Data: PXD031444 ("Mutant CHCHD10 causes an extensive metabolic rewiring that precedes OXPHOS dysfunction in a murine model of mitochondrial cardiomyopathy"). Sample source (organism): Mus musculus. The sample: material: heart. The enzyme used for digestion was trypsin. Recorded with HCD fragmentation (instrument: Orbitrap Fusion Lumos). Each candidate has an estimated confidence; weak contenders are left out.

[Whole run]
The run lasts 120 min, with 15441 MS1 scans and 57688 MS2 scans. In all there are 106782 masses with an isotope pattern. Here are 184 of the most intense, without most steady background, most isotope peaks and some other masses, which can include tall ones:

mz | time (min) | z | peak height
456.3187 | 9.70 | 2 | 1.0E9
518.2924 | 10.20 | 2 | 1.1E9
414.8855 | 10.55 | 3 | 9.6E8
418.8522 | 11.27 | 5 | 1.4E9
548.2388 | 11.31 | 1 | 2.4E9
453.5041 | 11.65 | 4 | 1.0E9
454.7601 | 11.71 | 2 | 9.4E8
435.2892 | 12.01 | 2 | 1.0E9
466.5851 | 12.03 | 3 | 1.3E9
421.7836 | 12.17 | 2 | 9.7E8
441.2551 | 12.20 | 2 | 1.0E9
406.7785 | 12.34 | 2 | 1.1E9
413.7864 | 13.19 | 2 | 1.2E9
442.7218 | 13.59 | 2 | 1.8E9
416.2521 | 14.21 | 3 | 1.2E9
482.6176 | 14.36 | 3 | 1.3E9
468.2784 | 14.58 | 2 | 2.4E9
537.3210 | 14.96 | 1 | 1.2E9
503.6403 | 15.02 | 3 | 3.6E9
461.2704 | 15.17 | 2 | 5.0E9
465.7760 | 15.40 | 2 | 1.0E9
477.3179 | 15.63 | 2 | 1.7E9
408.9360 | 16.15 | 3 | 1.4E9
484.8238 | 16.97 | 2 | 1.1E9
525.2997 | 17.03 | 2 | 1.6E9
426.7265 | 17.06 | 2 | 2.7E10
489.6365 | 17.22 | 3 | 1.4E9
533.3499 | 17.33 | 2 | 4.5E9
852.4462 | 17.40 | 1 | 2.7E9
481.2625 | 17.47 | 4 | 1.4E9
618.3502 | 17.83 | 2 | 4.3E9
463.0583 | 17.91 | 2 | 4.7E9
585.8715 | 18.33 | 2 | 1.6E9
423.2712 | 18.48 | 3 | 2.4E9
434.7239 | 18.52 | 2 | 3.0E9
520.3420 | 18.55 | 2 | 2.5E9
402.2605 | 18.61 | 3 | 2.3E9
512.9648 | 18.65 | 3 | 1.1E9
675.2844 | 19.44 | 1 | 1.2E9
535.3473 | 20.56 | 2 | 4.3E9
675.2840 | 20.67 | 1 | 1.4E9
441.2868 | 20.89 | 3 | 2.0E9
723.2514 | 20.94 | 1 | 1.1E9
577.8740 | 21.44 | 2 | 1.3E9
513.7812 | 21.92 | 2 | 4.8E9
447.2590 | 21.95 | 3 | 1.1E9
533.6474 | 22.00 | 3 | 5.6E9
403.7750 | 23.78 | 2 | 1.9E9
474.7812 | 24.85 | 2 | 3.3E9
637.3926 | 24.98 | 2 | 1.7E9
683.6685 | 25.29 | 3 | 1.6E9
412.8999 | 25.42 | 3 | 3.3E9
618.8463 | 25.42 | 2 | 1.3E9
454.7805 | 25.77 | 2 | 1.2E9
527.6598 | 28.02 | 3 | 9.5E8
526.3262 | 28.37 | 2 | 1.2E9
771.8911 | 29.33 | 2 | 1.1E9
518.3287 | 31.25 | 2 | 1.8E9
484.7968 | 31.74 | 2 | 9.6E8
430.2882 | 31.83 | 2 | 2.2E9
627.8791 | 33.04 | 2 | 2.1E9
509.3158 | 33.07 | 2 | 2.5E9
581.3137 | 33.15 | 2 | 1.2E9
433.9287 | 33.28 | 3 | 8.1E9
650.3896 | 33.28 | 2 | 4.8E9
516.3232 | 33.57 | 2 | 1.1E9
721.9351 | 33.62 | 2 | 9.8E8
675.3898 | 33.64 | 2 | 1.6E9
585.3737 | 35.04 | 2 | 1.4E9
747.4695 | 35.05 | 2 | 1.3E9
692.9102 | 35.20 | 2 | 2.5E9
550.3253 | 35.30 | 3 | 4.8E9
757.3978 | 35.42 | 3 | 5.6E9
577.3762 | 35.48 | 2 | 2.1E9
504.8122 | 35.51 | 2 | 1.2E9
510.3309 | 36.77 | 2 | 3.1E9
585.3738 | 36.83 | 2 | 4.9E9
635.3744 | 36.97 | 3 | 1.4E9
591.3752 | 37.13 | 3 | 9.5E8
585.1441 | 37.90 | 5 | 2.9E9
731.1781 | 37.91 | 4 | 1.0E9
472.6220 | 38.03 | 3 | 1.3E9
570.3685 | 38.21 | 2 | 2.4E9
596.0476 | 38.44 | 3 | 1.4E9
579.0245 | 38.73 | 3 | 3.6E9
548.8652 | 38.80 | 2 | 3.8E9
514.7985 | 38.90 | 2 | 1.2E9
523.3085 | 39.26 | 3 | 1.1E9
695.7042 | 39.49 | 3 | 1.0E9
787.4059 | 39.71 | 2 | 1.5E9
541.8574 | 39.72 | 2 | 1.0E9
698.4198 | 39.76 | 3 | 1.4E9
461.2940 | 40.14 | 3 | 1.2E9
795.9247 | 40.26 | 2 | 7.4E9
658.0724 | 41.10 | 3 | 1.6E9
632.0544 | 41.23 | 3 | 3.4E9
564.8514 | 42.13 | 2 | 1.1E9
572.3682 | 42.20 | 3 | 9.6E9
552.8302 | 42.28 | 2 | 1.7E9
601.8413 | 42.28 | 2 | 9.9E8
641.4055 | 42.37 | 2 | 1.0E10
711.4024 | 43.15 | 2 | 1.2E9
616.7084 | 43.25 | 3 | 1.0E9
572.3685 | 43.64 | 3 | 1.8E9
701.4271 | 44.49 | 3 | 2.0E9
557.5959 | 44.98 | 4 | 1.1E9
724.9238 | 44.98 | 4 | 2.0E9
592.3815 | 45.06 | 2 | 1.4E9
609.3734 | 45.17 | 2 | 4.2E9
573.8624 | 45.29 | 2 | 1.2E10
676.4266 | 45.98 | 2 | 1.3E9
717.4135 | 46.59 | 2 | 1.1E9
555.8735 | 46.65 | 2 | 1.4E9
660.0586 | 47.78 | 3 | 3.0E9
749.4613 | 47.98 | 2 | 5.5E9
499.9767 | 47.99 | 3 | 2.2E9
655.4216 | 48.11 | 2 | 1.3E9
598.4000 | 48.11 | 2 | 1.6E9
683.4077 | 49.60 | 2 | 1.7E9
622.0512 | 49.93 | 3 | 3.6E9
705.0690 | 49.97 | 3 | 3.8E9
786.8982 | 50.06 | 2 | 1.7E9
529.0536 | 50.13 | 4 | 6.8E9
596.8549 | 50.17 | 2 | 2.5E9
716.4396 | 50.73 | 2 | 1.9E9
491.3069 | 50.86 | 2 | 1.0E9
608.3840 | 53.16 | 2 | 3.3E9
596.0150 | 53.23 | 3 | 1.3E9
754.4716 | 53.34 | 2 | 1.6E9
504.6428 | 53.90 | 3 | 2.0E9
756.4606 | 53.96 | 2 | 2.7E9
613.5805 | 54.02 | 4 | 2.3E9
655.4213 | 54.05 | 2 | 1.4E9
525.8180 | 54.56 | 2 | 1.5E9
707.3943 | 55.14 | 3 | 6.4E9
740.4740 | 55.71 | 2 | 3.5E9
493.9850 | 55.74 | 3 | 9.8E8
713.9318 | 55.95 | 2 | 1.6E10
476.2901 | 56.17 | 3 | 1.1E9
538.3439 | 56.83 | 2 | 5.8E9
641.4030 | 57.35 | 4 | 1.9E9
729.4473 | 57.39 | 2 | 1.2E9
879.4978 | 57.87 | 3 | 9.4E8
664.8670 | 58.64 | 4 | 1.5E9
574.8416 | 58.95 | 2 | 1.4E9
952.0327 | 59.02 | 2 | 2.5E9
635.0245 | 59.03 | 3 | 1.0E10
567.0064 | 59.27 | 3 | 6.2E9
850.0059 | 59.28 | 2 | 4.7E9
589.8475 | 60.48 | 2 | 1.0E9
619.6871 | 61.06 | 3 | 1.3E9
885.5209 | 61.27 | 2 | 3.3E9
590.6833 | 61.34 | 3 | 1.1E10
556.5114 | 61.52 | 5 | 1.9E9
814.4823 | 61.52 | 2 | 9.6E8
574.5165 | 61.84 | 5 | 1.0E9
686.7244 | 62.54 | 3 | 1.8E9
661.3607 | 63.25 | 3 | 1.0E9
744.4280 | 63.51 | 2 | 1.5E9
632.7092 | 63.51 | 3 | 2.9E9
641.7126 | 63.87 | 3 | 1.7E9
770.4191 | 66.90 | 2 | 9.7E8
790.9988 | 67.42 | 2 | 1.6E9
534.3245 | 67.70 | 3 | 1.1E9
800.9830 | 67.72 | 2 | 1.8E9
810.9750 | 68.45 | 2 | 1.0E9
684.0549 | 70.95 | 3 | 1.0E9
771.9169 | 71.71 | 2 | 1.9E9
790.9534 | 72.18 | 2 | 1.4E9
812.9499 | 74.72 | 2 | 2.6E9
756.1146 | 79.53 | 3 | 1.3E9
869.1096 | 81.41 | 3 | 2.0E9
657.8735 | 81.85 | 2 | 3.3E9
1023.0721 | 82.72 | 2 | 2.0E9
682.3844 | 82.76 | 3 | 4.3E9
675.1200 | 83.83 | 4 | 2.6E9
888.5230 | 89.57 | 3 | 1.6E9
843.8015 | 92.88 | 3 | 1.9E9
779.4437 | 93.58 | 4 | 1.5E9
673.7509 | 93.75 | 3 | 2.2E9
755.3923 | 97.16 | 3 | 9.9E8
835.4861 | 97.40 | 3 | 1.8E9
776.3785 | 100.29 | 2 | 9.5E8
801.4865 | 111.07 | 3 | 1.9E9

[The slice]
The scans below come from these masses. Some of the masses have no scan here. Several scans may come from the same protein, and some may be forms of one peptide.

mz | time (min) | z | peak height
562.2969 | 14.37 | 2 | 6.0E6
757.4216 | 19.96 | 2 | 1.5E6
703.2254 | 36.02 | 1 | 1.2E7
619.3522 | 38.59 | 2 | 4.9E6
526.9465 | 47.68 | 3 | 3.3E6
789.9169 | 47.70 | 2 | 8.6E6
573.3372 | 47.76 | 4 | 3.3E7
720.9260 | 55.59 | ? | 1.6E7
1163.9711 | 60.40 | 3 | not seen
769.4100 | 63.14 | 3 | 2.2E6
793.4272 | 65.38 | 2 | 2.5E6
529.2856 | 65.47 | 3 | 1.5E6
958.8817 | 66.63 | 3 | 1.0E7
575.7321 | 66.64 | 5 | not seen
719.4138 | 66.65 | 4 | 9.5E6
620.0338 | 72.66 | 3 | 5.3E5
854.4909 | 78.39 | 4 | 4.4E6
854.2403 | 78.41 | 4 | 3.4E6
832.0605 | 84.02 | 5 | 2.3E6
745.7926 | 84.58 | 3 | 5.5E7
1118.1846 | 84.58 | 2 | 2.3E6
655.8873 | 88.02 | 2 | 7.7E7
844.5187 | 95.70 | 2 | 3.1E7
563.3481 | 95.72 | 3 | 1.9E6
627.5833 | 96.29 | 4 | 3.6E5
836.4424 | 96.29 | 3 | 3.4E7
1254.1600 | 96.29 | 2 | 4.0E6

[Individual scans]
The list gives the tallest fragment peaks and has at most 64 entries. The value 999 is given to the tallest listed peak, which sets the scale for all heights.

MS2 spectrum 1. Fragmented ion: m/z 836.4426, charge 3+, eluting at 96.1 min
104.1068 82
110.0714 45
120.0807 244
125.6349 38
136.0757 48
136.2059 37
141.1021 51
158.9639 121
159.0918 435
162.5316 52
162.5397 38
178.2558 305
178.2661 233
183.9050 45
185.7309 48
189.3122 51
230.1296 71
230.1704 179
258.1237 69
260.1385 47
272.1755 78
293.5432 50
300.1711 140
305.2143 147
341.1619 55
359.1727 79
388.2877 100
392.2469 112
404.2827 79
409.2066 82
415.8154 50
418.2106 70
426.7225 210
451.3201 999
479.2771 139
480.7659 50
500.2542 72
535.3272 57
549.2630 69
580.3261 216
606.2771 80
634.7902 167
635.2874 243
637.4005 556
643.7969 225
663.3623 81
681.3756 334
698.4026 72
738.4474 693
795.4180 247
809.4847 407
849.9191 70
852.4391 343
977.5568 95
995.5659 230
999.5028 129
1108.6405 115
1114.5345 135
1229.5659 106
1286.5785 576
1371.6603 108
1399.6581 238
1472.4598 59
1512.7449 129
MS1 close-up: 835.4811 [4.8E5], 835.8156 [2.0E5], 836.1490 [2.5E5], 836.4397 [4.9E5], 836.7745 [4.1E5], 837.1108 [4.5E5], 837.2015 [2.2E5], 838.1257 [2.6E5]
Peptide call: [TMTpro]-SSTTNGFDDGIIWATWK[TMTpro] (prob. 0.99)
From: Fibrinogen gamma chain (Fgg, Q8VCM7)
Annotation: 451.3201 y1 +K[TMTpro]; 637.4005 y2 +W; 738.4474 y3 +T; 809.4847 y4 +A; 995.5659 y5 +W; 1108.6405 y6 +I; 392.2469 b1 +[TMTpro]-S; 479.2771 b2 +S; 580.3261 b3 +T; 681.3756 b4 +T; 795.4180 b5 +N; 852.4391 b6 +G; 999.5028 b7 +F; 1114.5345 b8 +D; 1229.5659 b9 +D; 1286.5785 b10 +G; 1399.6581 b11 +I; 1512.7449 b12 +I; 977.5568 y5-H2O; 663.3623 b4-H2O; 230.1296 internal WA-CO; 258.1237 internal WA; 272.1755 internal IW-CO; 300.1711 internal IW; 341.1619 internal WAT-H2O; 359.1727 internal WAT; 120.0807 F immonium; 159.0918 W immonium; 305.2143 tag ion

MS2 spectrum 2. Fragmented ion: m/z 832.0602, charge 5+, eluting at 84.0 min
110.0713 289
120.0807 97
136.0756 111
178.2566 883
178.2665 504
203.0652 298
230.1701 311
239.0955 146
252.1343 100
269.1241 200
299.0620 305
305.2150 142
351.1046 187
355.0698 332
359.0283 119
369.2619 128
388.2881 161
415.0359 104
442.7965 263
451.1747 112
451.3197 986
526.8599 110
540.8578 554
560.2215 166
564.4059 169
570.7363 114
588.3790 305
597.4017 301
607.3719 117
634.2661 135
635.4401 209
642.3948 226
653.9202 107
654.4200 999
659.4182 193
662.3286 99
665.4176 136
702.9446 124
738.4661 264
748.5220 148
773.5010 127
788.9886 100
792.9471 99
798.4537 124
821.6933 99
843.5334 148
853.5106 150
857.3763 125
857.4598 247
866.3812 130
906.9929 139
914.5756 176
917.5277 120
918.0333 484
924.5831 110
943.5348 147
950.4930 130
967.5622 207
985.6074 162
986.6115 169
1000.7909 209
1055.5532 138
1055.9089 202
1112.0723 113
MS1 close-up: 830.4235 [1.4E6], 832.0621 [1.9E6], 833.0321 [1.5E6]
Peptide call: [TMTpro]-K[TMTpro]FPVLNPATEEVIC[Carbamidomethyl]HVEEGDK[TMTpro]ADVDK[TMTpro] (prob. 0.99)
From: Aldehyde dehydrogenase 1A1 (Aldh1a1, P24549) (or a close relative)
Annotation: 451.3197 y1 +K[TMTpro]; 665.4176 y3 +VD; 642.3948 y6++ +K[TMTpro]AD; 792.9471 y9++ +EGD; 857.4598 y10++ +E; 906.9929 y11++ +V; 1055.5532 y13++ +C[Carbamidomethyl]H; 1112.0723 y14++ +I; 950.4930 y20+++; 369.2619 b1++ +[TMTpro]-K[TMTpro]; 442.7965 b2++ +F; 540.8578 b4++ +PV; 597.4017 b5++ +L; 654.4200 b6++ +N; 702.9446 b7++ +P; 738.4661 b8++ +A; 788.9886 b9++ +T; 853.5106 b10++ +E; 918.0333 b11++ +E; 967.5622 b12++ +V; 110.0713 H immonium; 120.0807 F immonium; 305.2150 tag ion

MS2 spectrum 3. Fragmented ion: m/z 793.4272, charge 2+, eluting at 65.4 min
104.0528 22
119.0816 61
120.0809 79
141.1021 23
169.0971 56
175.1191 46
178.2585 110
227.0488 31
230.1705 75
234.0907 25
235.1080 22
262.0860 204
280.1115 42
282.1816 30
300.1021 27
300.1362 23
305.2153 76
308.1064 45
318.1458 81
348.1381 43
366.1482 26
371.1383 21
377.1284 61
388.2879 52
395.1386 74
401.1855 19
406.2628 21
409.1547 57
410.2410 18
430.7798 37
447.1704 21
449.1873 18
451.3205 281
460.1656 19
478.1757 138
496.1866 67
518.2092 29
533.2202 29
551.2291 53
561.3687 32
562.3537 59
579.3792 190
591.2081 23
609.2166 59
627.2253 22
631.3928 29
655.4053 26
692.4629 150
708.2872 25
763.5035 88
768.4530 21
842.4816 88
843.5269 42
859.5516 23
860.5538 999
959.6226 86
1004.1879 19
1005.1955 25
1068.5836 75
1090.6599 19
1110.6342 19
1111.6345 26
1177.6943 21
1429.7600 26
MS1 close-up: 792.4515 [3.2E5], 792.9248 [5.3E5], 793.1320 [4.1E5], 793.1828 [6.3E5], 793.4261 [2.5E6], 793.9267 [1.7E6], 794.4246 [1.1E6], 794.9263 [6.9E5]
Peptide call: TC[Carbamidomethyl]FSMVPALQK[TMTpro] (prob. 0.99)
From: Isochorismatase domain-containing protein 2A (Isoc2a, P85094)
Annotation: 451.3205 y1 +K[TMTpro]; 579.3792 y2 +Q; 692.4629 y3 +L; 763.5035 y4 +A; 860.5538 y5 +P; 430.7798 y5++; 959.6226 y6 +V; 1090.6599 y7 +M; 1177.6943 y8 +S; 262.0860 b2 +TC[Carbamidomethyl]; 409.1547 b3 +F; 496.1866 b4 +S; 627.2253 b5 +M; 561.3687 y2-H2O; 562.3537 y2-NH3; 843.5269 y5-NH3; 478.1757 b4-H2O; 609.2166 b5-H2O; 708.2872 b6-H2O; 234.0907 a2; 141.1021 internal PA-CO; 169.0971 internal PA; 235.1080 internal FS; 280.1115 internal C[Carbamidomethyl]F-CO; 282.1816 internal PAL; 300.1362 internal SMV-H2O; 308.1064 internal C[Carbamidomethyl]F; 318.1458 internal SMV; 348.1381 internal FSM-H2O; 366.1482 internal FSM; 377.1284 internal C[Carbamidomethyl]FS-H2O; 395.1386 internal C[Carbamidomethyl]FS; 410.2410 internal PALQ; 104.0528 M immonium; 120.0809 F immonium; 305.2153 tag ion

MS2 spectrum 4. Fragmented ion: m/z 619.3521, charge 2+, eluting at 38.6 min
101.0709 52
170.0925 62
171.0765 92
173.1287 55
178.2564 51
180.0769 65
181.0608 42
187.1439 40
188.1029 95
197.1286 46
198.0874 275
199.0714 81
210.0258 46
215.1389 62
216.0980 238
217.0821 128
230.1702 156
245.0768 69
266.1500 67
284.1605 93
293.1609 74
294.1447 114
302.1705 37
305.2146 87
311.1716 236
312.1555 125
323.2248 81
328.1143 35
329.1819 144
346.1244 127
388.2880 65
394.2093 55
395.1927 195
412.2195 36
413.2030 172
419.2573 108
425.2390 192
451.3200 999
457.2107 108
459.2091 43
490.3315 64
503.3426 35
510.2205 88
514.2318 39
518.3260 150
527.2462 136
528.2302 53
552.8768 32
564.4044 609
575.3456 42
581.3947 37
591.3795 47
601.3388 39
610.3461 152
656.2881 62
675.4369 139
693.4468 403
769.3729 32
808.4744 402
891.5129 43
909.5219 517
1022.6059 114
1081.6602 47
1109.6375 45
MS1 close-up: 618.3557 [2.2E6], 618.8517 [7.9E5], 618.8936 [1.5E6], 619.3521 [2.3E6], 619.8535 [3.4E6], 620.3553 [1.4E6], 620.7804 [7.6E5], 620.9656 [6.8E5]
Peptide call: QSITDELK[TMTpro] (prob. 0.99)
From: Sarcolemmal membrane-associated protein (Slmap, Q3URD3)
Annotation: 451.3200 y1 +K[TMTpro]; 564.4044 y2 +L; 693.4468 y3 +E; 808.4744 y4 +D; 909.5219 y5 +T; 1022.6059 y6 +I; 1109.6375 y7 +S; 216.0980 b2 +QS; 329.1819 b3 +I; 675.4369 y3-H2O; 891.5129 y5-H2O; 198.0874 b2-H2O; 199.0714 b2-NH3; 311.1716 b3-H2O; 312.1555 b3-NH3; 412.2195 b4-H2O; 413.2030 b4-NH3; 527.2462 b5-H2O; 528.2302 b5-NH3; 656.2881 b6-H2O; 769.3729 b7-H2O; 101.0709 a1; 188.1029 a2; 610.3461 precursor-H2O++; 187.1439 internal IT-CO; 197.1286 internal IT-H2O; 215.1389 internal IT; 217.0821 internal TD; 245.0768 internal DE; 284.1605 internal SIT-H2O; 302.1705 internal SIT; 328.1143 internal TDE-H2O; 346.1244 internal TDE; 459.2091 internal ITDE; 305.2146 tag ion

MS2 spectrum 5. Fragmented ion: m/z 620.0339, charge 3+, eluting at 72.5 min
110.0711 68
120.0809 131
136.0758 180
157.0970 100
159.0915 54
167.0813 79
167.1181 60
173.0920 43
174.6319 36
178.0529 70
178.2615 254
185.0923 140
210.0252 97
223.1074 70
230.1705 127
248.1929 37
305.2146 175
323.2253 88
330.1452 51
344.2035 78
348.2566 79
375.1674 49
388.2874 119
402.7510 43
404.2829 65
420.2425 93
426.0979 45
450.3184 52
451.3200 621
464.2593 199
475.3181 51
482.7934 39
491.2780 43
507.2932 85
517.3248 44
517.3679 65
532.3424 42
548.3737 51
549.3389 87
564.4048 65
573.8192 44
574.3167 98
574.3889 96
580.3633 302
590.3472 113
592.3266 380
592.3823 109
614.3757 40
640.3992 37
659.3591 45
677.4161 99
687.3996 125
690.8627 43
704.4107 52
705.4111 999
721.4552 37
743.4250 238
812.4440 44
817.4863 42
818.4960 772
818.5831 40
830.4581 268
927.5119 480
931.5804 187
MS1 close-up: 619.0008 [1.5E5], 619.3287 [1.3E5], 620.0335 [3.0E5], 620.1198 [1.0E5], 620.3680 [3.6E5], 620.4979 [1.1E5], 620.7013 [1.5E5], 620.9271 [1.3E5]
Peptide call: [TMTpro]-DATLLLPSYEK[TMTpro] (prob. 0.99)
From: Probable E3 ubiquitin-protein ligase DTX3 (Dtx3, Q80V91)
Annotation: 451.3200 y1 +K[TMTpro]; 580.3633 y2 +E; 743.4250 y3 +Y; 830.4581 y4 +S; 927.5119 y5 +P; 464.2593 y5++; 420.2425 b1 +[TMTpro]-D; 491.2780 b2 +A; 592.3266 b3 +T; 705.4111 b4 +L; 818.4960 b5 +L; 931.5804 b6 +L; 812.4440 y4-H2O; 574.3167 b3-H2O; 687.3996 b4-H2O; 677.4161 a4; 157.0970 internal PS-CO; 167.0813 internal PS-H2O; 173.0920 internal AT; 185.0923 internal PS; 136.0758 Y immonium; 305.2146 tag ion

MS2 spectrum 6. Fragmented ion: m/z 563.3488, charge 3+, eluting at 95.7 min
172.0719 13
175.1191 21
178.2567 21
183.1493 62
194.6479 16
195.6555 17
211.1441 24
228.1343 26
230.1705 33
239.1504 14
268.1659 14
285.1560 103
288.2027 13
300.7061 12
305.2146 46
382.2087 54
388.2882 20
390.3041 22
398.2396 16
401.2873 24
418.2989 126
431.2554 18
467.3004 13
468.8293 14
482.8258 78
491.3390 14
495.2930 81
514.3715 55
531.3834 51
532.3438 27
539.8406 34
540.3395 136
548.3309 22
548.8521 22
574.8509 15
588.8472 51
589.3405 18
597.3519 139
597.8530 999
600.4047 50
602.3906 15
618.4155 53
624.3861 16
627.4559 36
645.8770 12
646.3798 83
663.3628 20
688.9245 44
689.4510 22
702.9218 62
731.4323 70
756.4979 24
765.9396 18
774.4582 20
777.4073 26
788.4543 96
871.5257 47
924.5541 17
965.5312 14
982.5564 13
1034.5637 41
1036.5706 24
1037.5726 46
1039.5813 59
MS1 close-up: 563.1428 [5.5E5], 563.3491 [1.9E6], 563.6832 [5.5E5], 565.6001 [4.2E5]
Peptide call: [TMTpro]-LLSAQDEILLLR (prob. 0.99)
From: Sarcolemmal membrane-associated protein (Slmap, Q3URD3)
Annotation: 175.1191 y1 +R; 288.2027 y2 +L; 401.2873 y3 +L; 514.3715 y4 +L; 627.4559 y5 +I; 756.4979 y6 +E; 871.5257 y7 +D; 418.2989 b1 +[TMTpro]-L; 531.3834 b2 +L; 618.4155 b3 +S; 689.4510 b4 +A; 982.5564 y8-NH3; 600.4047 b3-H2O; 390.3041 a1; 305.2146 tag ion

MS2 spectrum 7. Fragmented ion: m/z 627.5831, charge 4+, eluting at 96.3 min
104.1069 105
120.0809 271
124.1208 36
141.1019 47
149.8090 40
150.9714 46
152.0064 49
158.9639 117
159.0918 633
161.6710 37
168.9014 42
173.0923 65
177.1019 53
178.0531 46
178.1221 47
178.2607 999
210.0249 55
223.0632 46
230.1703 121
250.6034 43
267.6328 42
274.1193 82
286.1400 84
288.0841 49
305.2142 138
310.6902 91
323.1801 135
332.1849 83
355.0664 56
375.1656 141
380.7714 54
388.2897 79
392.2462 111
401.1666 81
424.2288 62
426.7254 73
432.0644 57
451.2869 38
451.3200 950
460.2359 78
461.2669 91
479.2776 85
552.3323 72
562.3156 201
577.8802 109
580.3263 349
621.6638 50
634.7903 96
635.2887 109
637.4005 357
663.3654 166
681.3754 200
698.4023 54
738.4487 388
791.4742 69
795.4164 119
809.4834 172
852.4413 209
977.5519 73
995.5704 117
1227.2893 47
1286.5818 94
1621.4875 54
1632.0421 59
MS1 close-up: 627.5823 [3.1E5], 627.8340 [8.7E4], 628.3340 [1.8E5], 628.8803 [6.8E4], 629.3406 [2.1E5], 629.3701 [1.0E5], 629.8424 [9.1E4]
The same neutral mass as scan 1, in a different charge state and at about the same time. Recurring here: that scan's b5, b6, b10, y1, y2, y3, y4 and y5.
Peptide call: [TMTpro]-SSTTNGFDDGIIWATWK[TMTpro] (prob. 0.99)
From: Fibrinogen gamma chain (Fgg, Q8VCM7)
Annotation: 451.3200 y1 +K[TMTpro]; 637.4005 y2 +W; 738.4487 y3 +T; 809.4834 y4 +A; 995.5704 y5 +W; 392.2462 b1 +[TMTpro]-S; 479.2776 b2 +S; 580.3263 b3 +T; 681.3754 b4 +T; 795.4164 b5 +N; 852.4413 b6 +G; 1286.5818 b10; 310.6902 y2-NH3++; 791.4742 y4-H2O; 977.5519 y5-H2O; 461.2669 b2-H2O; 562.3156 b3-H2O; 663.3654 b4-H2O; 451.2869 a2; 552.3323 a3; 173.0923 internal AT; 286.1400 internal DGI; 288.0841 internal DDG; 401.1666 internal DDGI; 120.0809 F immonium; 159.0918 W immonium; 305.2142 tag ion

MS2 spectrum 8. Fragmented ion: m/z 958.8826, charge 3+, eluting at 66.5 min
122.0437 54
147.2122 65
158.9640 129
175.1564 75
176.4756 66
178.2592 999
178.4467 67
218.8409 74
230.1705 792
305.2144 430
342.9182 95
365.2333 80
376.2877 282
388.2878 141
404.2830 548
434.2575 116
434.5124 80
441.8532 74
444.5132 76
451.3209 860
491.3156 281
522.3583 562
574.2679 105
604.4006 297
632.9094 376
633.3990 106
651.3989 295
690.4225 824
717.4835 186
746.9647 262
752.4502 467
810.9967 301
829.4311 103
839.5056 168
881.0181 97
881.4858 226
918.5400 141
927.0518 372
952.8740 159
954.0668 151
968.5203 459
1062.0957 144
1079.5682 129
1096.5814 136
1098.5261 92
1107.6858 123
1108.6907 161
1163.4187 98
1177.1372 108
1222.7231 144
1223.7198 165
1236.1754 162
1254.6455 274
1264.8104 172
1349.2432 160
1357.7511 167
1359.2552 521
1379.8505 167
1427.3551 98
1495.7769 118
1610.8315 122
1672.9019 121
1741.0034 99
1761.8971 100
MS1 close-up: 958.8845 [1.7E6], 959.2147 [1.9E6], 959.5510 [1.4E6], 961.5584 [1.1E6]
Peptide call: [TMTpro]-VSLLK[TMTpro]DDLQGTQSETEAK[TMTpro] (prob. 0.99)
From: Sarcolemmal membrane-associated protein (Slmap, Q3URD3)
Annotation: 451.3209 y1 +K[TMTpro]; 522.3583 y2 +A; 651.3989 y3 +E; 752.4502 y4 +T; 881.4858 y5 +E; 968.5203 y6 +S; 1096.5814 y7 +Q; 1254.6455 y9 +GT; 1495.7769 y11 +LQ; 1610.8315 y12 +D; 1079.5682 y14++ +K[TMTpro]D; 1236.1754 y17++ +SLL; 404.2830 b1 +[TMTpro]-V; 491.3156 b2 +S; 604.4006 b3 +L; 717.4835 b4 +L; 1264.8104 b6 +K[TMTpro]D; 632.9094 b6++; 1379.8505 b7 +D; 690.4225 b7++; 746.9647 b8++ +L; 810.9967 b9++ +Q; 839.5056 b10++ +G; 954.0668 b12++ +TQ; 1062.0957 b14++ +SE; 1177.1372 b16++ +TE; 881.0181 b11-H2O++; 376.2877 a1; 952.8740 precursor-H2O+++; 305.2144 tag ion

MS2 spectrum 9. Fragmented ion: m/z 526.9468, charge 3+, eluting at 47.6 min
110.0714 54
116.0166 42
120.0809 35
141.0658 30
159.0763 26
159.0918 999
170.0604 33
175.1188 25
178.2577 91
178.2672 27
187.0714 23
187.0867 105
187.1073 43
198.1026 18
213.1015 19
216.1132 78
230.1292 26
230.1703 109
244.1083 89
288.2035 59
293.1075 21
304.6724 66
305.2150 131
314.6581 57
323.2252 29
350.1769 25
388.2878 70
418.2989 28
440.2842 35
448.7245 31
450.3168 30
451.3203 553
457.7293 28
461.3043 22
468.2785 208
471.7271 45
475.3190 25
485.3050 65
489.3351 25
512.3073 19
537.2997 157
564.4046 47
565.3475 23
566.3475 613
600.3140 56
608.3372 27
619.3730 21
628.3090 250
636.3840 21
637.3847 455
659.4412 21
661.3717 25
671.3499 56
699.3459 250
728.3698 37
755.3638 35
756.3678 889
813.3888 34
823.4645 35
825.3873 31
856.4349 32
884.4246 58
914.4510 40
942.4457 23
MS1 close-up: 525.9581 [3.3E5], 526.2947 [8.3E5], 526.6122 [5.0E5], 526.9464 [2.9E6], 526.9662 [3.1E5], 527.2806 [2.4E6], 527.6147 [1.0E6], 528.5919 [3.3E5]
Peptide call: [TMTpro]-YC[Carbamidomethyl]AGWADK[TMTpro] (prob. 0.99)
From: Aldehyde dehydrogenase 1A1 (Aldh1a1, P24549)
Annotation: 451.3203 y1 +K[TMTpro]; 566.3475 y2 +D; 637.3847 y3 +A; 823.4645 y4 +W; 468.2785 b1 +[TMTpro]-Y; 628.3090 b2 +C[Carbamidomethyl]; 699.3459 b3 +A; 756.3678 b4 +G; 942.4457 b5 +W; 619.3730 y3-H2O; 440.2842 a1; 600.3140 a2; 671.3499 a3; 728.3698 a4; 914.4510 a5; 159.0763 internal AD-CO; 187.0714 internal AD; 216.1132 internal GW-CO; 244.1083 internal GW; 159.0918 W immonium; 305.2150 tag ion

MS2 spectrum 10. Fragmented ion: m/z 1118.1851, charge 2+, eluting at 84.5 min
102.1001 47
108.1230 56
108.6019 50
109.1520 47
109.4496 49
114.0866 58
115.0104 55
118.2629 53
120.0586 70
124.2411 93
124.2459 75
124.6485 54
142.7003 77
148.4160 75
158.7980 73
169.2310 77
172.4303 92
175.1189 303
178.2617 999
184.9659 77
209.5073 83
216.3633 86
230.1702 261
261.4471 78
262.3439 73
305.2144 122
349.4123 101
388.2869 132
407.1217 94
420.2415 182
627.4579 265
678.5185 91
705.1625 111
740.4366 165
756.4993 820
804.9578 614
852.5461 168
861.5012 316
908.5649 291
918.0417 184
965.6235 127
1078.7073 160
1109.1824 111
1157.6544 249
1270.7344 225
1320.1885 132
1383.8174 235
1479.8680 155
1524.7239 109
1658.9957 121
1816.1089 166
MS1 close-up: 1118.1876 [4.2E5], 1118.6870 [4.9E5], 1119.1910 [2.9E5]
Relative to scan 6, this peptide measures about 547.33 Da heavier. Shared peaks include that scan's y1, y5 and y6. Shifted by that mass: scan 6's b1 to 965.6235 (b3 here), b2 to 1078.7073 (b4 here).
Peptide call: [TMTpro]-DK[TMTpro]LLSAQDEILLLR (prob. 0.99)
From: Sarcolemmal membrane-associated protein (Slmap, Q3URD3)
Annotation: 175.1189 y1 +R; 627.4579 y5; 756.4993 y6 +E; 1157.6544 y10; 1270.7344 y11 +L; 1383.8174 y12 +L; 1816.1089 y13 +K[TMTpro]; 908.5649 y13++; 420.2415 b1 +[TMTpro]-D; 852.5461 b2 +K[TMTpro]; 965.6235 b3 +L; 1078.7073 b4 +L; 1479.8680 b8; 740.4366 b8++; 804.9578 b9++ +E; 861.5012 b10++ +I; 918.0417 b11++ +L; 1109.1824 precursor-H2O++; 305.2144 tag ion

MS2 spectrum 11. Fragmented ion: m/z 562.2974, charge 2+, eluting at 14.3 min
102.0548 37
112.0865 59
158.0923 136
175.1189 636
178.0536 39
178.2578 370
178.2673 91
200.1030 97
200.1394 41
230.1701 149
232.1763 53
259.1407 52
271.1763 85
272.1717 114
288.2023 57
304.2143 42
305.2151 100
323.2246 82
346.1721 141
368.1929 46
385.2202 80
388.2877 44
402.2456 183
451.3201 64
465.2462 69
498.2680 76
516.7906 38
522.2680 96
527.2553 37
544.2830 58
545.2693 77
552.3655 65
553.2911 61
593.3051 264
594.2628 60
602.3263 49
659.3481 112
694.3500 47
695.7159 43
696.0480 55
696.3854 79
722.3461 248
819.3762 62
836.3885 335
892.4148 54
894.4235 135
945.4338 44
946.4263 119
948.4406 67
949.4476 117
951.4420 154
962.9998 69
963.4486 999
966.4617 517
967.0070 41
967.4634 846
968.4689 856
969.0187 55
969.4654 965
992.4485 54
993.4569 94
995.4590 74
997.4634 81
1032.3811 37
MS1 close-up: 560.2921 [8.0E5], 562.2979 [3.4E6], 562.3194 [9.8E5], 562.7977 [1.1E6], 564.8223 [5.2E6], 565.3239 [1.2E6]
Peptide call: [TMTpro]-C[Carbamidomethyl]GAENIR (prob. 0.99)
From: Ferrochelatase, mitochondrial (Fech, P22315)
Annotation: 175.1189 y1 +R; 288.2023 y2 +I; 402.2456 y3 +N; 602.3263 y5 +AE; 659.3481 y6 +G; 465.2462 b1 +[TMTpro]-C[Carbamidomethyl]; 522.2680 b2 +G; 593.3051 b3 +A; 722.3461 b4 +E; 836.3885 b5 +N; 158.0923 y1-NH3; 271.1763 y2-NH3; 385.2202 y3-NH3; 694.3500 a4; 553.2911 precursor-H2O++; 102.0548 E immonium; 112.0865 R-NH3 immonium; 305.2151 tag ion

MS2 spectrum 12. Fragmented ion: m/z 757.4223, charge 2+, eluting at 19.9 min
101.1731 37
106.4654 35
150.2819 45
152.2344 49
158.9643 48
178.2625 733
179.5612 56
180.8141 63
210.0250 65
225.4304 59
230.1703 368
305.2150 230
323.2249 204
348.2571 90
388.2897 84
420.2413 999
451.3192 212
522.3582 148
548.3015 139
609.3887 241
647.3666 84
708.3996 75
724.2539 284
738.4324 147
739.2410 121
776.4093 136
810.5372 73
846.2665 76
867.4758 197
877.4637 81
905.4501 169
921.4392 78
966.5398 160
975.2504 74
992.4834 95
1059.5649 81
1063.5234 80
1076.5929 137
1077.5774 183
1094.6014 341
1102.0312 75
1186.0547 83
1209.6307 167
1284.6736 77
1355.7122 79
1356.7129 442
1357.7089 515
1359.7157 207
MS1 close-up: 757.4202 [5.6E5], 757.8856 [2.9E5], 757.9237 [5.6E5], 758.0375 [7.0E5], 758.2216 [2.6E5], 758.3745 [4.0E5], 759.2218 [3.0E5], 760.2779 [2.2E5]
Peptide call: [TMTpro]-N[Deamidated]QVEESAK[TMTpro] (prob. 0.99)
From: Sarcolemmal membrane-associated protein (Slmap, Q3URD3)
Annotation: 451.3192 y1 +K[TMTpro]; 522.3582 y2 +A; 609.3887 y3 +S; 738.4324 y4 +E; 867.4758 y5 +E; 966.5398 y6 +V; 1094.6014 y7 +Q; 420.2413 b1 +[TMTpro]-N[Deamidated]; 548.3015 b2 +Q; 647.3666 b3 +V; 776.4093 b4 +E; 905.4501 b5 +E; 992.4834 b6 +S; 1063.5234 b7 +A; 1076.5929 y7-H2O; 1077.5774 y7-NH3; 877.4637 a5; 305.2150 tag ion

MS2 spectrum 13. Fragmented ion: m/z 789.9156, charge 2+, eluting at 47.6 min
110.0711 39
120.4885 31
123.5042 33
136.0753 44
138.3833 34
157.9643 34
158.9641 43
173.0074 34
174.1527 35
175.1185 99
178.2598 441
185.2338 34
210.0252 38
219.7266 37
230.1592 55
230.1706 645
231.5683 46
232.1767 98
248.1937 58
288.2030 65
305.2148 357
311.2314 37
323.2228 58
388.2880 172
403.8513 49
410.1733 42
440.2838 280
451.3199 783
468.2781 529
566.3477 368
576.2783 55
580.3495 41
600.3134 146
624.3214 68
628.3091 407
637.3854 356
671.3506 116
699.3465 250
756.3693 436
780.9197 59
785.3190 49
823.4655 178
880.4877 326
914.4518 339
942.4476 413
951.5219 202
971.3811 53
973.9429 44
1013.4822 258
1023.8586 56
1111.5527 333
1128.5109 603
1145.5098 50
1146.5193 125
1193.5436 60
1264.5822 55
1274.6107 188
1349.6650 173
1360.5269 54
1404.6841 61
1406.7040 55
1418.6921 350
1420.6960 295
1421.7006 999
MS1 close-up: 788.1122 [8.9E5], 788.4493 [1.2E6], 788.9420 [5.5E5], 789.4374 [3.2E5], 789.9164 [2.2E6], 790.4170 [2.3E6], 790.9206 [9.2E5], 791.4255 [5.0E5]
Same neutral mass as scan 9, in a different charge state and at about the same time. Shared peaks include scan 9's b2, b3, b4, b5, y1, y2, y3 and y4.
Peptide call: [TMTpro]-YC[Carbamidomethyl]AGWADK[TMTpro] (prob. 0.99)
From: Aldehyde dehydrogenase 1A1 (Aldh1a1, P24549)
Annotation: 451.3199 y1 +K[TMTpro]; 566.3477 y2 +D; 637.3854 y3 +A; 823.4655 y4 +W; 880.4877 y5 +G; 951.5219 y6 +A; 1111.5527 y7 +C[Carbamidomethyl]; 468.2781 b1 +[TMTpro]-Y; 628.3091 b2 +C[Carbamidomethyl]; 699.3465 b3 +A; 756.3693 b4 +G; 942.4476 b5 +W; 1013.4822 b6 +A; 1128.5109 b7 +D; 440.2838 a1; 600.3134 a2; 671.3506 a3; 914.4518 a5; 136.0753 Y immonium; 305.2148 tag ion

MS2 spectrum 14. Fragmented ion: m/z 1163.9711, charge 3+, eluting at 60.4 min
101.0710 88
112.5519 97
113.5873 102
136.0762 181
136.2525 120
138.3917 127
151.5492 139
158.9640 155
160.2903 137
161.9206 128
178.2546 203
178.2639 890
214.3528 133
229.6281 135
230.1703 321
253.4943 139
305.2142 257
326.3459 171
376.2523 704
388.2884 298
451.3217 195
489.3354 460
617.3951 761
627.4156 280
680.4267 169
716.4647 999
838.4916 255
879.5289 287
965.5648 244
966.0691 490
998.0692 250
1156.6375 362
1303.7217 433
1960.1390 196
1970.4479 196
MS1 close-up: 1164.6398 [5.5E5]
Peptide call: [TMTpro]-AIQVYYNPDQPPK[TMTpro]PGM[Oxidation]IDSATQK[TMTpro] (prob. 0.90)
From: Fibrinogen gamma chain (Fgg, Q8VCM7)
Annotation: 451.3217 y1 +K[TMTpro]; 680.4267 y3 +TQ; 838.4916 y5 +SA; 376.2523 b1 +[TMTpro]-A; 489.3354 b2 +I; 617.3951 b3 +Q; 716.4647 b4 +V; 879.5289 b5 +Y; 1156.6375 b7 +YN; 1303.7217 y10-CH4SO; 627.4156 internal PPK[TMTpro]; 101.0710 Q immonium; 136.0762 Y immonium; 305.2142 tag ion

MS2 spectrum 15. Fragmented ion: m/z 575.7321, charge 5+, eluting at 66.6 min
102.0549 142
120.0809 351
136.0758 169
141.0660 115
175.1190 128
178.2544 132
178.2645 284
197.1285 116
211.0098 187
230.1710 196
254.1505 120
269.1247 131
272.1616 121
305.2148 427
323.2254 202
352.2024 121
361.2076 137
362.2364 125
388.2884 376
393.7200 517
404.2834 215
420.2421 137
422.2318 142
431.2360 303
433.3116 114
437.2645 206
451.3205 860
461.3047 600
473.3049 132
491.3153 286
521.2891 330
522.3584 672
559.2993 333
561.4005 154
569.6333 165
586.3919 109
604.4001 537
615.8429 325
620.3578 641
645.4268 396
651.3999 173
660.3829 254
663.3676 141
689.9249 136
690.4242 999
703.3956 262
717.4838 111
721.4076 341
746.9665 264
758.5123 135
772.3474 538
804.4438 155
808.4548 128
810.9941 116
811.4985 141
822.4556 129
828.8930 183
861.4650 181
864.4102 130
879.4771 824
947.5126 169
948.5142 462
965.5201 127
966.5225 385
The same neutral mass as scan 8, at another charge and at about the same time. Recurring here: scan 8's b3, b4, b7++, b8++, b9++, y1, y2 and y3.
Peptide call: [TMTpro]-VSLLK[TMTpro]DDLQGTQSETEAK[TMTpro] (prob. 0.99)
From: Sarcolemmal membrane-associated protein (Slmap, Q3URD3)
Annotation: 451.3205 y1 +K[TMTpro]; 522.3584 y2 +A; 651.3999 y3 +E; 404.2834 b1 +[TMTpro]-V; 491.3153 b2 +S; 604.4001 b3 +L; 717.4838 b4 +L; 690.4242 b7++ +K[TMTpro]DD; 746.9665 b8++ +L; 810.9941 b9++ +Q; 433.3116 y1-H2O; 473.3049 b2-H2O; 586.3919 b3-H2O; 663.3676 internal K[TMTpro]DD; 102.0549 E immonium; 305.2148 tag ion; 811.4985 b9++ isotope

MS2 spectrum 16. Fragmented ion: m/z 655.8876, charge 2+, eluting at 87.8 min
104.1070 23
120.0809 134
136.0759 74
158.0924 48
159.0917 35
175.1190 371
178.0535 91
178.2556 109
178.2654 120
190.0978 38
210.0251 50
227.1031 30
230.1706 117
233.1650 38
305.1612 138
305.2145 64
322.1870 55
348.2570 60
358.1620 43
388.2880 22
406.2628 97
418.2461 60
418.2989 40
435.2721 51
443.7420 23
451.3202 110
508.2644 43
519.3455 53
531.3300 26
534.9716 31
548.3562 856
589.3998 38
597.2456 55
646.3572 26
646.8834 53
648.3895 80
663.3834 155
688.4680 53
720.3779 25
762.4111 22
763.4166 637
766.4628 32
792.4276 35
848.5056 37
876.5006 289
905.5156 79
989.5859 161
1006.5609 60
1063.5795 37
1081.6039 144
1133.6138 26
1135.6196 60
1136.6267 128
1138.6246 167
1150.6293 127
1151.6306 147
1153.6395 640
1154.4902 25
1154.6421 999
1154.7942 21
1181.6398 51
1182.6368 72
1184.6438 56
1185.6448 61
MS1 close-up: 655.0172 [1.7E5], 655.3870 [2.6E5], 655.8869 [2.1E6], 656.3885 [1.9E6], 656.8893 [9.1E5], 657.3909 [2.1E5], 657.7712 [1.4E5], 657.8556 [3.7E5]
Peptide call: [TMTpro]-TLEDILFR (prob. 0.99)
From: Fibrinogen gamma chain (Fgg, Q8VCM7)
Annotation: 175.1190 y1 +R; 322.1870 y2 +F; 435.2721 y3 +L; 548.3562 y4 +I; 663.3834 y5 +D; 792.4276 y6 +E; 905.5156 y7 +L; 406.2628 b1 +[TMTpro]-T; 519.3455 b2 +L; 648.3895 b3 +E; 763.4166 b4 +D; 876.5006 b5 +I; 989.5859 b6 +L; 158.0924 y1-NH3; 305.1612 y2-NH3; 418.2461 y3-NH3; 531.3300 y4-NH3; 646.3572 y5-NH3; 848.5056 a5; 646.8834 precursor-H2O++; 358.1620 internal LED; 120.0809 F immonium; 305.2145 tag ion

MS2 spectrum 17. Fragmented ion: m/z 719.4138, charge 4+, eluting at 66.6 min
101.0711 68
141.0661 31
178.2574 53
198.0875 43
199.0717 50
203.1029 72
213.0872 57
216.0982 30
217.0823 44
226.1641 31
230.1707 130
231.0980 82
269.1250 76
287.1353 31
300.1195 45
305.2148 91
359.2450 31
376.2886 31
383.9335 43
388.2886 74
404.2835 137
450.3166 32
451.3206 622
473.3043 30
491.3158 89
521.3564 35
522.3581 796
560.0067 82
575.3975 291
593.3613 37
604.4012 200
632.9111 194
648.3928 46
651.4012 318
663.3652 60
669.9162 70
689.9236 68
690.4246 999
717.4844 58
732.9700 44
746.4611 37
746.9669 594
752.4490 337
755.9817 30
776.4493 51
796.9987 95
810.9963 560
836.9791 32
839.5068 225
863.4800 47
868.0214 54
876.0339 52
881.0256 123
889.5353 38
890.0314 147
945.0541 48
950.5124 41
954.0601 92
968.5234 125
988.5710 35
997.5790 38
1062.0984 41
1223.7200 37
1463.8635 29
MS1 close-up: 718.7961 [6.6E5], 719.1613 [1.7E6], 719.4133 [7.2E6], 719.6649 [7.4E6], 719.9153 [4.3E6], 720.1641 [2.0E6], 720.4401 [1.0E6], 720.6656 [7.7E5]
Same neutral mass as scan 8, at another charge and at about the same time. Recurring here: that scan's b10++, b12++, b14++, y1, y2, y3, y4 and y6.
Peptide call: [TMTpro]-VSLLK[TMTpro]DDLQGTQSETEAK[TMTpro] (prob. 0.99)
From: Sarcolemmal membrane-associated protein (Slmap, Q3URD3)
Annotation: 451.3206 y1 +K[TMTpro]; 226.1641 y1++; 522.3581 y2 +A; 651.4012 y3 +E; 752.4490 y4 +T; 968.5234 y6 +SE; 404.2835 b1 +[TMTpro]-V; 491.3158 b2 +S; 604.4012 b3 +L; 717.4844 b4 +L; 575.3975 b5++ +K[TMTpro]; 632.9111 b6++ +D; 690.4246 b7++ +D; 746.9669 b8++ +L; 810.9963 b9++ +Q; 839.5068 b10++ +G; 890.0314 b11++ +T; 954.0601 b12++ +Q; 997.5790 b13++ +S; 1062.0984 b14++ +E; 863.4800 y5-H2O; 950.5124 y6-H2O; 473.3043 b2-H2O; 881.0256 b11-H2O++; 945.0541 b12-H2O++; 988.5710 b13-H2O++; 376.2886 a1; 198.0875 internal QS-H2O; 199.0717 internal SE-H2O; 203.1029 internal ET-CO; 213.0872 internal ET-H2O; 216.0982 internal QS; 217.0823 internal SE; 231.0980 internal ET; 269.1250 internal QGT-H2O; 287.1353 internal QGT; 663.3652 internal K[TMTpro]DD; 776.4493 internal LK[TMTpro]DD; 101.0711 Q immonium; 305.2148 tag ion

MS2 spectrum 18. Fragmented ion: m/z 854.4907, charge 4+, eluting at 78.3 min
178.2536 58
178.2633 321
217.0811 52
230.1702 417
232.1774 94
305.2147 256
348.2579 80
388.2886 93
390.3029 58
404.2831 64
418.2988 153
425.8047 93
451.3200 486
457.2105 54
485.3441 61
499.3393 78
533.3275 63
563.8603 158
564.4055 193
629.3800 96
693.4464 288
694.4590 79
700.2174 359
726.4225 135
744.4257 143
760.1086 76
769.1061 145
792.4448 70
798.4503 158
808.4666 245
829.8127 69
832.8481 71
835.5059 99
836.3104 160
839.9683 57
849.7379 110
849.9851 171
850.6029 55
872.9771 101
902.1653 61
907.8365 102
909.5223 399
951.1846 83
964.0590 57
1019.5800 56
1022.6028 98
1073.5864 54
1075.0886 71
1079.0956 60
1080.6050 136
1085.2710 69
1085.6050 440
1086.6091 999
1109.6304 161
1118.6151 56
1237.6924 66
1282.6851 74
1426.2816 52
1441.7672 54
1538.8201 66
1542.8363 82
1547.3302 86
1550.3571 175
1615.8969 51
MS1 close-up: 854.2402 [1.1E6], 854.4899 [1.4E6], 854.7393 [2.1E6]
Peptide call: [TMTpro]-LK[TMTpro]FEMTEQEK[TMTpro]QSITDELK[TMTpro] via the M+1 peak (prob. 0.99)
From: Sarcolemmal membrane-associated protein (Slmap, Q3URD3)
Annotation: 451.3200 y1 +K[TMTpro]; 564.4055 y2 +L; 693.4464 y3 +E; 808.4666 y4 +D; 909.5223 y5 +T; 1022.6028 y6 +I; 1109.6304 y7 +S; 1237.6924 y8 +Q; 835.5059 y9++ +K[TMTpro]; 964.0590 y11++ +QE; 1079.0956 y13++ +TE; 1282.6851 y16++ +FEM; 418.2988 b1 +[TMTpro]-L; 850.6029 b2 +K[TMTpro]; 425.8047 b2++; 499.3393 b3++ +F; 563.8603 b4++ +E; 629.3800 b5++ +M; 744.4257 b7++ +TE; 1615.8969 b8 +Q; 872.9771 b9++ +E; 726.4225 b10+++ +K[TMTpro]; 769.1061 b11+++ +Q; 907.8365 b15+++; 1019.5800 y12-H2O++; 1080.6050 b10-NH3++; 390.3029 a1; 849.7379 precursor-H2O++++; 849.9851 precursor-NH3++++; 217.0811 internal TD; 305.2147 tag ion

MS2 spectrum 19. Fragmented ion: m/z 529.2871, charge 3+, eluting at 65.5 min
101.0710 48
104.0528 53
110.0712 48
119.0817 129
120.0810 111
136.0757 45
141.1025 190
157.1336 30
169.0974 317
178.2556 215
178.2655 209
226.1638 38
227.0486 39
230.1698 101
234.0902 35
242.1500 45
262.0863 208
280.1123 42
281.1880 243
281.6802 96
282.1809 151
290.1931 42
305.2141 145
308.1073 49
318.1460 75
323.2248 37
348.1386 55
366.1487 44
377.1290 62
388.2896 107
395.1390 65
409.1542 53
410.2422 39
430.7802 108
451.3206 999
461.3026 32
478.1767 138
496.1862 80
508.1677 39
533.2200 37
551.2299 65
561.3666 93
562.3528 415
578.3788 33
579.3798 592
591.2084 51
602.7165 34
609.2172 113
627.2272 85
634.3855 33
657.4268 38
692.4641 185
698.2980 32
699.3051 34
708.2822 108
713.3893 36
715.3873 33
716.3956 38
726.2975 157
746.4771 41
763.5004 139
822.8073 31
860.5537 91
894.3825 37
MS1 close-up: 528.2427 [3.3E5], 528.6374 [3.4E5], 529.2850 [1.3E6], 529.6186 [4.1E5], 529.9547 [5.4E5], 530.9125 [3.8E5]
The same neutral mass as scan 3, at another charge and at about the same time. The peaks in common include scan 3's b4, b5, y1, y2, y3, y4, y5 and y5++.
Peptide call: TC[Carbamidomethyl]FSMVPALQK[TMTpro] (prob. 0.99)
From: Isochorismatase domain-containing protein 2A (Isoc2a, P85094)
Annotation: 451.3206 y1 +K[TMTpro]; 226.1638 y1++; 579.3798 y2 +Q; 290.1931 y2++; 692.4641 y3 +L; 763.5004 y4 +A; 860.5537 y5 +P; 430.7802 y5++; 262.0863 b2 +TC[Carbamidomethyl]; 409.1542 b3 +F; 496.1862 b4 +S; 627.2272 b5 +M; 726.2975 b6 +V; 894.3825 b8 +PA; 561.3666 y2-H2O; 562.3528 y2-NH3; 281.6802 y2-NH3++; 746.4771 y4-NH3; 478.1767 b4-H2O; 609.2172 b5-H2O; 708.2822 b6-H2O; 234.0902 a2; 698.2980 a6; 141.1025 internal PA-CO; 169.0974 internal PA; 242.1500 internal LQ; 280.1123 internal C[Carbamidomethyl]F-CO; 282.1809 internal PAL; 308.1073 internal C[Carbamidomethyl]F; 318.1460 internal SMV; 348.1386 internal FSM-H2O; 366.1487 internal FSM; 377.1290 internal C[Carbamidomethyl]FS-H2O; 395.1390 internal C[Carbamidomethyl]FS; 410.2422 internal PALQ; 101.0710 Q immonium; 104.0528 M immonium; 120.0810 F immonium; 305.2141 tag ion

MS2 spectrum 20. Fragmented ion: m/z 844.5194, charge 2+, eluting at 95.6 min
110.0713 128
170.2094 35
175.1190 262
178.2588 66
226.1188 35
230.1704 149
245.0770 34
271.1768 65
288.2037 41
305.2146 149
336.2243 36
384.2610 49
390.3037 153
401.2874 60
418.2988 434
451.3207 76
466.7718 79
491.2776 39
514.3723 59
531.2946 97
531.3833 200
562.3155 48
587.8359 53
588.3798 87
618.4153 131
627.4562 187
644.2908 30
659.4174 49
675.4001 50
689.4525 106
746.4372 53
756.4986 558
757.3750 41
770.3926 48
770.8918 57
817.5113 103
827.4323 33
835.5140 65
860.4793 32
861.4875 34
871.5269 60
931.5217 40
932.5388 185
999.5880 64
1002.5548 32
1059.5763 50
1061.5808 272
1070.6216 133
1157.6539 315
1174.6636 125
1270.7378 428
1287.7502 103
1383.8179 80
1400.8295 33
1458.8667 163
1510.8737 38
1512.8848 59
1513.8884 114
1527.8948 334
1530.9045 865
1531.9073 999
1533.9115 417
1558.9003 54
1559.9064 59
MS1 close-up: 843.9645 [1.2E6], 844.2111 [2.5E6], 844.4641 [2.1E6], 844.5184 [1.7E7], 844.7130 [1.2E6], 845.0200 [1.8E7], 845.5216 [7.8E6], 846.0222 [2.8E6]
Same neutral mass as scan 6, in a different charge state and at about the same time. Shared peaks include scan 6's b4, y1, y2, y3, y4, y5, y6 and y7.
Peptide call: [TMTpro]-LLSAQDEILLLR (prob. 0.99)
From: Sarcolemmal membrane-associated protein (Slmap, Q3URD3)
Annotation: 175.1190 y1 +R; 288.2037 y2 +L; 401.2874 y3 +L; 514.3723 y4 +L; 627.4562 y5 +I; 756.4986 y6 +E; 871.5269 y7 +D; 999.5880 y8 +Q; 1070.6216 y9 +A; 1157.6539 y10 +S; 1270.7378 y11 +L; 418.2988 b1 +[TMTpro]-L; 531.3833 b2 +L; 618.4153 b3 +S; 689.4525 b4 +A; 817.5113 b5 +Q; 932.5388 b6 +D; 1061.5808 b7 +E; 1174.6636 b8 +I; 1287.7502 b9 +L; 1400.8295 b10 +L; 271.1768 y2-NH3; 384.2610 y3-NH3; 1383.8179 b10-NH3; 390.3037 a1; 835.5140 precursor-H2O++; 245.0770 internal DE; 305.2146 tag ion

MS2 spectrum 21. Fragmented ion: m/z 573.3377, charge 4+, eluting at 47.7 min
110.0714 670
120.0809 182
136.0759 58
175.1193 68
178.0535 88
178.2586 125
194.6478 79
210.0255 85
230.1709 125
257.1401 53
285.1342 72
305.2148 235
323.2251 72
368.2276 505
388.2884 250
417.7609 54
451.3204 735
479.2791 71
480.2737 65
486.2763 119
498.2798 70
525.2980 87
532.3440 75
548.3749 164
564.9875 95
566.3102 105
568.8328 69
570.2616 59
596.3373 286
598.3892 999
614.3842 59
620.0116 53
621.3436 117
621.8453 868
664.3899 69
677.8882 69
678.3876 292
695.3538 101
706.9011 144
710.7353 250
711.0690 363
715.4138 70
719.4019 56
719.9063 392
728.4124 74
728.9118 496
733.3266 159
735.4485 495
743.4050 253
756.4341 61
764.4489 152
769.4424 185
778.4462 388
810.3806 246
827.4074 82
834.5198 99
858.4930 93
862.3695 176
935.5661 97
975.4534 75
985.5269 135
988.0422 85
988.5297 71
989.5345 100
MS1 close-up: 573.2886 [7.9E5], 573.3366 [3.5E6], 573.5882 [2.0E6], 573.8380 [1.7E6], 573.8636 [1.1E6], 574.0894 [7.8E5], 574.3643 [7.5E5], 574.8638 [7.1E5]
Peptide call: [TMTpro]-SSSEDK[TMTpro]ITVHFK[TMTpro] (prob. 0.99)
From: Adrenodoxin, mitochondrial (Fdx1, P46656)
Annotation: 451.3204 y1 +K[TMTpro]; 598.3892 y2 +F; 735.4485 y3 +H; 368.2276 y3++; 834.5198 y4 +V; 417.7609 y4++; 935.5661 y5 +T; 479.2791 b2 +[TMTpro]-SS; 566.3102 b3 +S; 695.3538 b4 +E; 810.3806 b5 +D; 621.8453 b6++ +K[TMTpro]; 678.3876 b7++ +I; 728.9118 b8++ +T; 778.4462 b9++ +V; 564.9875 b10+++ +H; 719.9063 b8-H2O++; 769.4424 b9-H2O++; 568.8328 precursor-H2O++++; 257.1401 internal HF-CO; 285.1342 internal HF; 110.0714 H immonium; 120.0809 F immonium; 305.2148 tag ion

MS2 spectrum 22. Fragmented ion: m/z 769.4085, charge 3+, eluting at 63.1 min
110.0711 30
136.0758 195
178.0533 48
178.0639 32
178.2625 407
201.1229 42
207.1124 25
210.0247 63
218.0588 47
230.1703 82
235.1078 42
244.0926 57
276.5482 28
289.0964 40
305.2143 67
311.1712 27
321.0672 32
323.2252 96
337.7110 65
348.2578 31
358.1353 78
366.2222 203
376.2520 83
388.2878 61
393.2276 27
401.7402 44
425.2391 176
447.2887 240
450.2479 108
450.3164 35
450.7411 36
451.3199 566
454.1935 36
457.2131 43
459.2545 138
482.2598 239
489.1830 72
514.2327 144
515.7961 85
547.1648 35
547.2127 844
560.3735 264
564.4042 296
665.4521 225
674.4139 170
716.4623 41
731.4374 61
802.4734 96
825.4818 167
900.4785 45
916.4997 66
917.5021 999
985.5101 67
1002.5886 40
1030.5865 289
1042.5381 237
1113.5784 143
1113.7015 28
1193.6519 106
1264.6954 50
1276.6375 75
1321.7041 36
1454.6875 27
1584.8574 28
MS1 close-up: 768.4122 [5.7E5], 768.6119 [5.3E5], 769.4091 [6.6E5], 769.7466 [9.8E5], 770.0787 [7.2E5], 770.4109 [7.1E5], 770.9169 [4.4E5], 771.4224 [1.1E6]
Peptide call: [TMTpro]-AALNGADIYAGC[Carbamidomethyl]C[Carbamidomethyl]TLK[TMTpro] (prob. 0.99)
From: Heterogeneous nuclear ribonucleoprotein L-like (Hnrnpll, Q921F4)
Annotation: 451.3199 y1 +K[TMTpro]; 564.4042 y2 +L; 665.4521 y3 +T; 825.4818 y4 +C[Carbamidomethyl]; 985.5101 y5 +C[Carbamidomethyl]; 1042.5381 y6 +G; 1113.5784 y7 +A; 1276.6375 y8 +Y; 376.2520 b1 +[TMTpro]-A; 447.2887 b2 +A; 560.3735 b3 +L; 674.4139 b4 +N; 731.4374 b5 +G; 802.4734 b6 +A; 917.5021 b7 +D; 1030.5865 b8 +I; 1193.6519 b9 +Y; 1264.6954 b10 +A; 1321.7041 b11 +G; 900.4785 b7-NH3; 348.2578 a1; 1002.5886 a8; 207.1124 internal YA-CO; 218.0588 internal GC[Carbamidomethyl]; 235.1078 internal YA; 244.0926 internal GAD; 289.0964 internal AGC[Carbamidomethyl]; 321.0672 internal C[Carbamidomethyl]C[Carbamidomethyl]; 358.1353 internal NGAD; 136.0758 Y immonium; 305.2143 tag ion

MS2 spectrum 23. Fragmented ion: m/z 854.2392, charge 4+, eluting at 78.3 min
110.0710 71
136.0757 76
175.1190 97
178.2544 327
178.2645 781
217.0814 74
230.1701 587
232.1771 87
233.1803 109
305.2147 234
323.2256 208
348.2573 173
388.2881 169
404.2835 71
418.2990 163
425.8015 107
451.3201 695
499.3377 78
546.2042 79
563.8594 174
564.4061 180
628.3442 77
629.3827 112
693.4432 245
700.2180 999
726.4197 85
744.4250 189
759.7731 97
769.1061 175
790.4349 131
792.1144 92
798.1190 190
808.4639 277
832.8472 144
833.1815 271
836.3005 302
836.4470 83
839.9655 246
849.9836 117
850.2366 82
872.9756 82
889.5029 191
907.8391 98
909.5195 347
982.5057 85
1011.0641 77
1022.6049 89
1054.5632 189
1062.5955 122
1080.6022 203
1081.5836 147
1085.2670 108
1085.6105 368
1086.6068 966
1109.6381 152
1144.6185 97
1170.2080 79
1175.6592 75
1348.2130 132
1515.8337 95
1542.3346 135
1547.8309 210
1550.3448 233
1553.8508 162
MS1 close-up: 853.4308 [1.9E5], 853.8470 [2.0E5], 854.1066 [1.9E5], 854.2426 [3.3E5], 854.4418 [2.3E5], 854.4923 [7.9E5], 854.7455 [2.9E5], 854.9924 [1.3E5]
Relative to scan 4, the neutral mass is about 2176.24 Da heavier. Recurring here: scan 4's y1, y2, y3, y5, y6 and y7.
Peptide call: [TMTpro]-LK[TMTpro]FEMTEQEK[TMTpro]QSITDELK[TMTpro] (prob. 0.99)
From: Sarcolemmal membrane-associated protein (Slmap, Q3URD3)
Annotation: 451.3201 y1 +K[TMTpro]; 564.4061 y2 +L; 693.4432 y3 +E; 909.5195 y5 +TD; 1022.6049 y6 +I; 1109.6381 y7 +S; 1144.6185 y14++; 418.2990 b1 +[TMTpro]-L; 425.8015 b2++ +K[TMTpro]; 499.3377 b3++ +F; 563.8594 b4++ +E; 629.3827 b5++ +M; 744.4250 b7++ +TE; 872.9756 b9++ +QE; 726.4197 b10+++ +K[TMTpro]; 769.1061 b11+++ +Q; 798.1190 b12+++ +S; 907.8391 b15+++ +ITD; 849.9836 precursor-NH3++++; 305.2147 tag ion; 850.2366 precursor-NH3++++ isotope

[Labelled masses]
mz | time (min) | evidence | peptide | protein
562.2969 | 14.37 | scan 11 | [TMTpro]-C[Carbamidomethyl]GAENIR | Fech
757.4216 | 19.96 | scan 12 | [TMTpro]-N[Deamidated]QVEESAK[TMTpro] | Slmap
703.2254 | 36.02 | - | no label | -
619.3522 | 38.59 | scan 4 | QSITDELK[TMTpro] | Slmap
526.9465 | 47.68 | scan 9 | [TMTpro]-YC[Carbamidomethyl]AGWADK[TMTpro] | Aldh1a1
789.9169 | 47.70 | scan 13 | [TMTpro]-YC[Carbamidomethyl]AGWADK[TMTpro] | Aldh1a1
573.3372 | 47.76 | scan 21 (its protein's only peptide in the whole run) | [TMTpro]-SSSEDK[TMTpro]ITVHFK[TMTpro] | Fdx1 (rests on one peptide)
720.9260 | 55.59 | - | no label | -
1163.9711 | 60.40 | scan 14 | [TMTpro]-AIQVYYNPDQPPK[TMTpro]PGM[Oxidation]IDSATQK[TMTpro] | Fgg
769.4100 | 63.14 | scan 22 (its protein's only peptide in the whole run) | [TMTpro]-AALNGADIYAGC[Carbamidomethyl]C[Carbamidomethyl]TLK[TMTpro] | Hnrnpll (rests on one peptide)
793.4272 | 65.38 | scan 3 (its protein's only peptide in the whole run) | TC[Carbamidomethyl]FSMVPALQK[TMTpro] | Isoc2a (rests on one peptide)
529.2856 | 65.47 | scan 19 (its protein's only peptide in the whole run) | TC[Carbamidomethyl]FSMVPALQK[TMTpro] | Isoc2a (rests on one peptide)
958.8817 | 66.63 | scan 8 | [TMTpro]-VSLLK[TMTpro]DDLQGTQSETEAK[TMTpro] | Slmap
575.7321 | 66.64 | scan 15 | [TMTpro]-VSLLK[TMTpro]DDLQGTQSETEAK[TMTpro] | Slmap
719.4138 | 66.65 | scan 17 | [TMTpro]-VSLLK[TMTpro]DDLQGTQSETEAK[TMTpro] | Slmap
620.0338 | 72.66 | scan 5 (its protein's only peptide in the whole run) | [TMTpro]-DATLLLPSYEK[TMTpro] | Dtx3 (rests on one peptide)
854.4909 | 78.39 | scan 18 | [TMTpro]-LK[TMTpro]FEMTEQEK[TMTpro]QSITDELK[TMTpro] via the M+1 peak | Slmap
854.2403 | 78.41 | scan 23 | [TMTpro]-LK[TMTpro]FEMTEQEK[TMTpro]QSITDELK[TMTpro] | Slmap
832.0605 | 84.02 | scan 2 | [TMTpro]-K[TMTpro]FPVLNPATEEVIC[Carbamidomethyl]HVEEGDK[TMTpro]ADVDK[TMTpro] | Aldh1a1 (or a close relative)
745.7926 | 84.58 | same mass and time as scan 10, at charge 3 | [TMTpro]-DK[TMTpro]LLSAQDEILLLR | Slmap
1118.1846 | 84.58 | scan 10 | [TMTpro]-DK[TMTpro]LLSAQDEILLLR | Slmap
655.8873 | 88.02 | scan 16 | [TMTpro]-TLEDILFR | Fgg
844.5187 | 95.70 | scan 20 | [TMTpro]-LLSAQDEILLLR | Slmap
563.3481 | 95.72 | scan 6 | [TMTpro]-LLSAQDEILLLR | Slmap
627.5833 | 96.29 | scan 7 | [TMTpro]-SSTTNGFDDGIIWATWK[TMTpro] | Fgg
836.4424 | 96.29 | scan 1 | [TMTpro]-SSTTNGFDDGIIWATWK[TMTpro] | Fgg
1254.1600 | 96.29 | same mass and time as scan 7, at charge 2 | [TMTpro]-SSTTNGFDDGIIWATWK[TMTpro] | Fgg

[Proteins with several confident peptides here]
- Scans 1, 7, 14 and 16: 3 peptides of Fibrinogen gamma chain (Fgg, Q8VCM7). These scans cover residues 67-74, 88-110 and 382-398 of its 436 residues.
- Scans 2, 9 and 13: 2 peptides of Aldehyde dehydrogenase 1A1 (Aldh1a1, P24549). These scans cover residues 37-62 and 132-139 of its 501 residues. 1 of the peptides could also come from a close relative.
- Scans 4, 6, 8, 10, 12, 15, 17, 18, 20 and 23: 6 peptides of Sarcolemmal membrane-associated protein (Slmap, Q3URD3). These scans cover residues 496-513, 553-560, 592-605 and 783-800 of its 845 residues.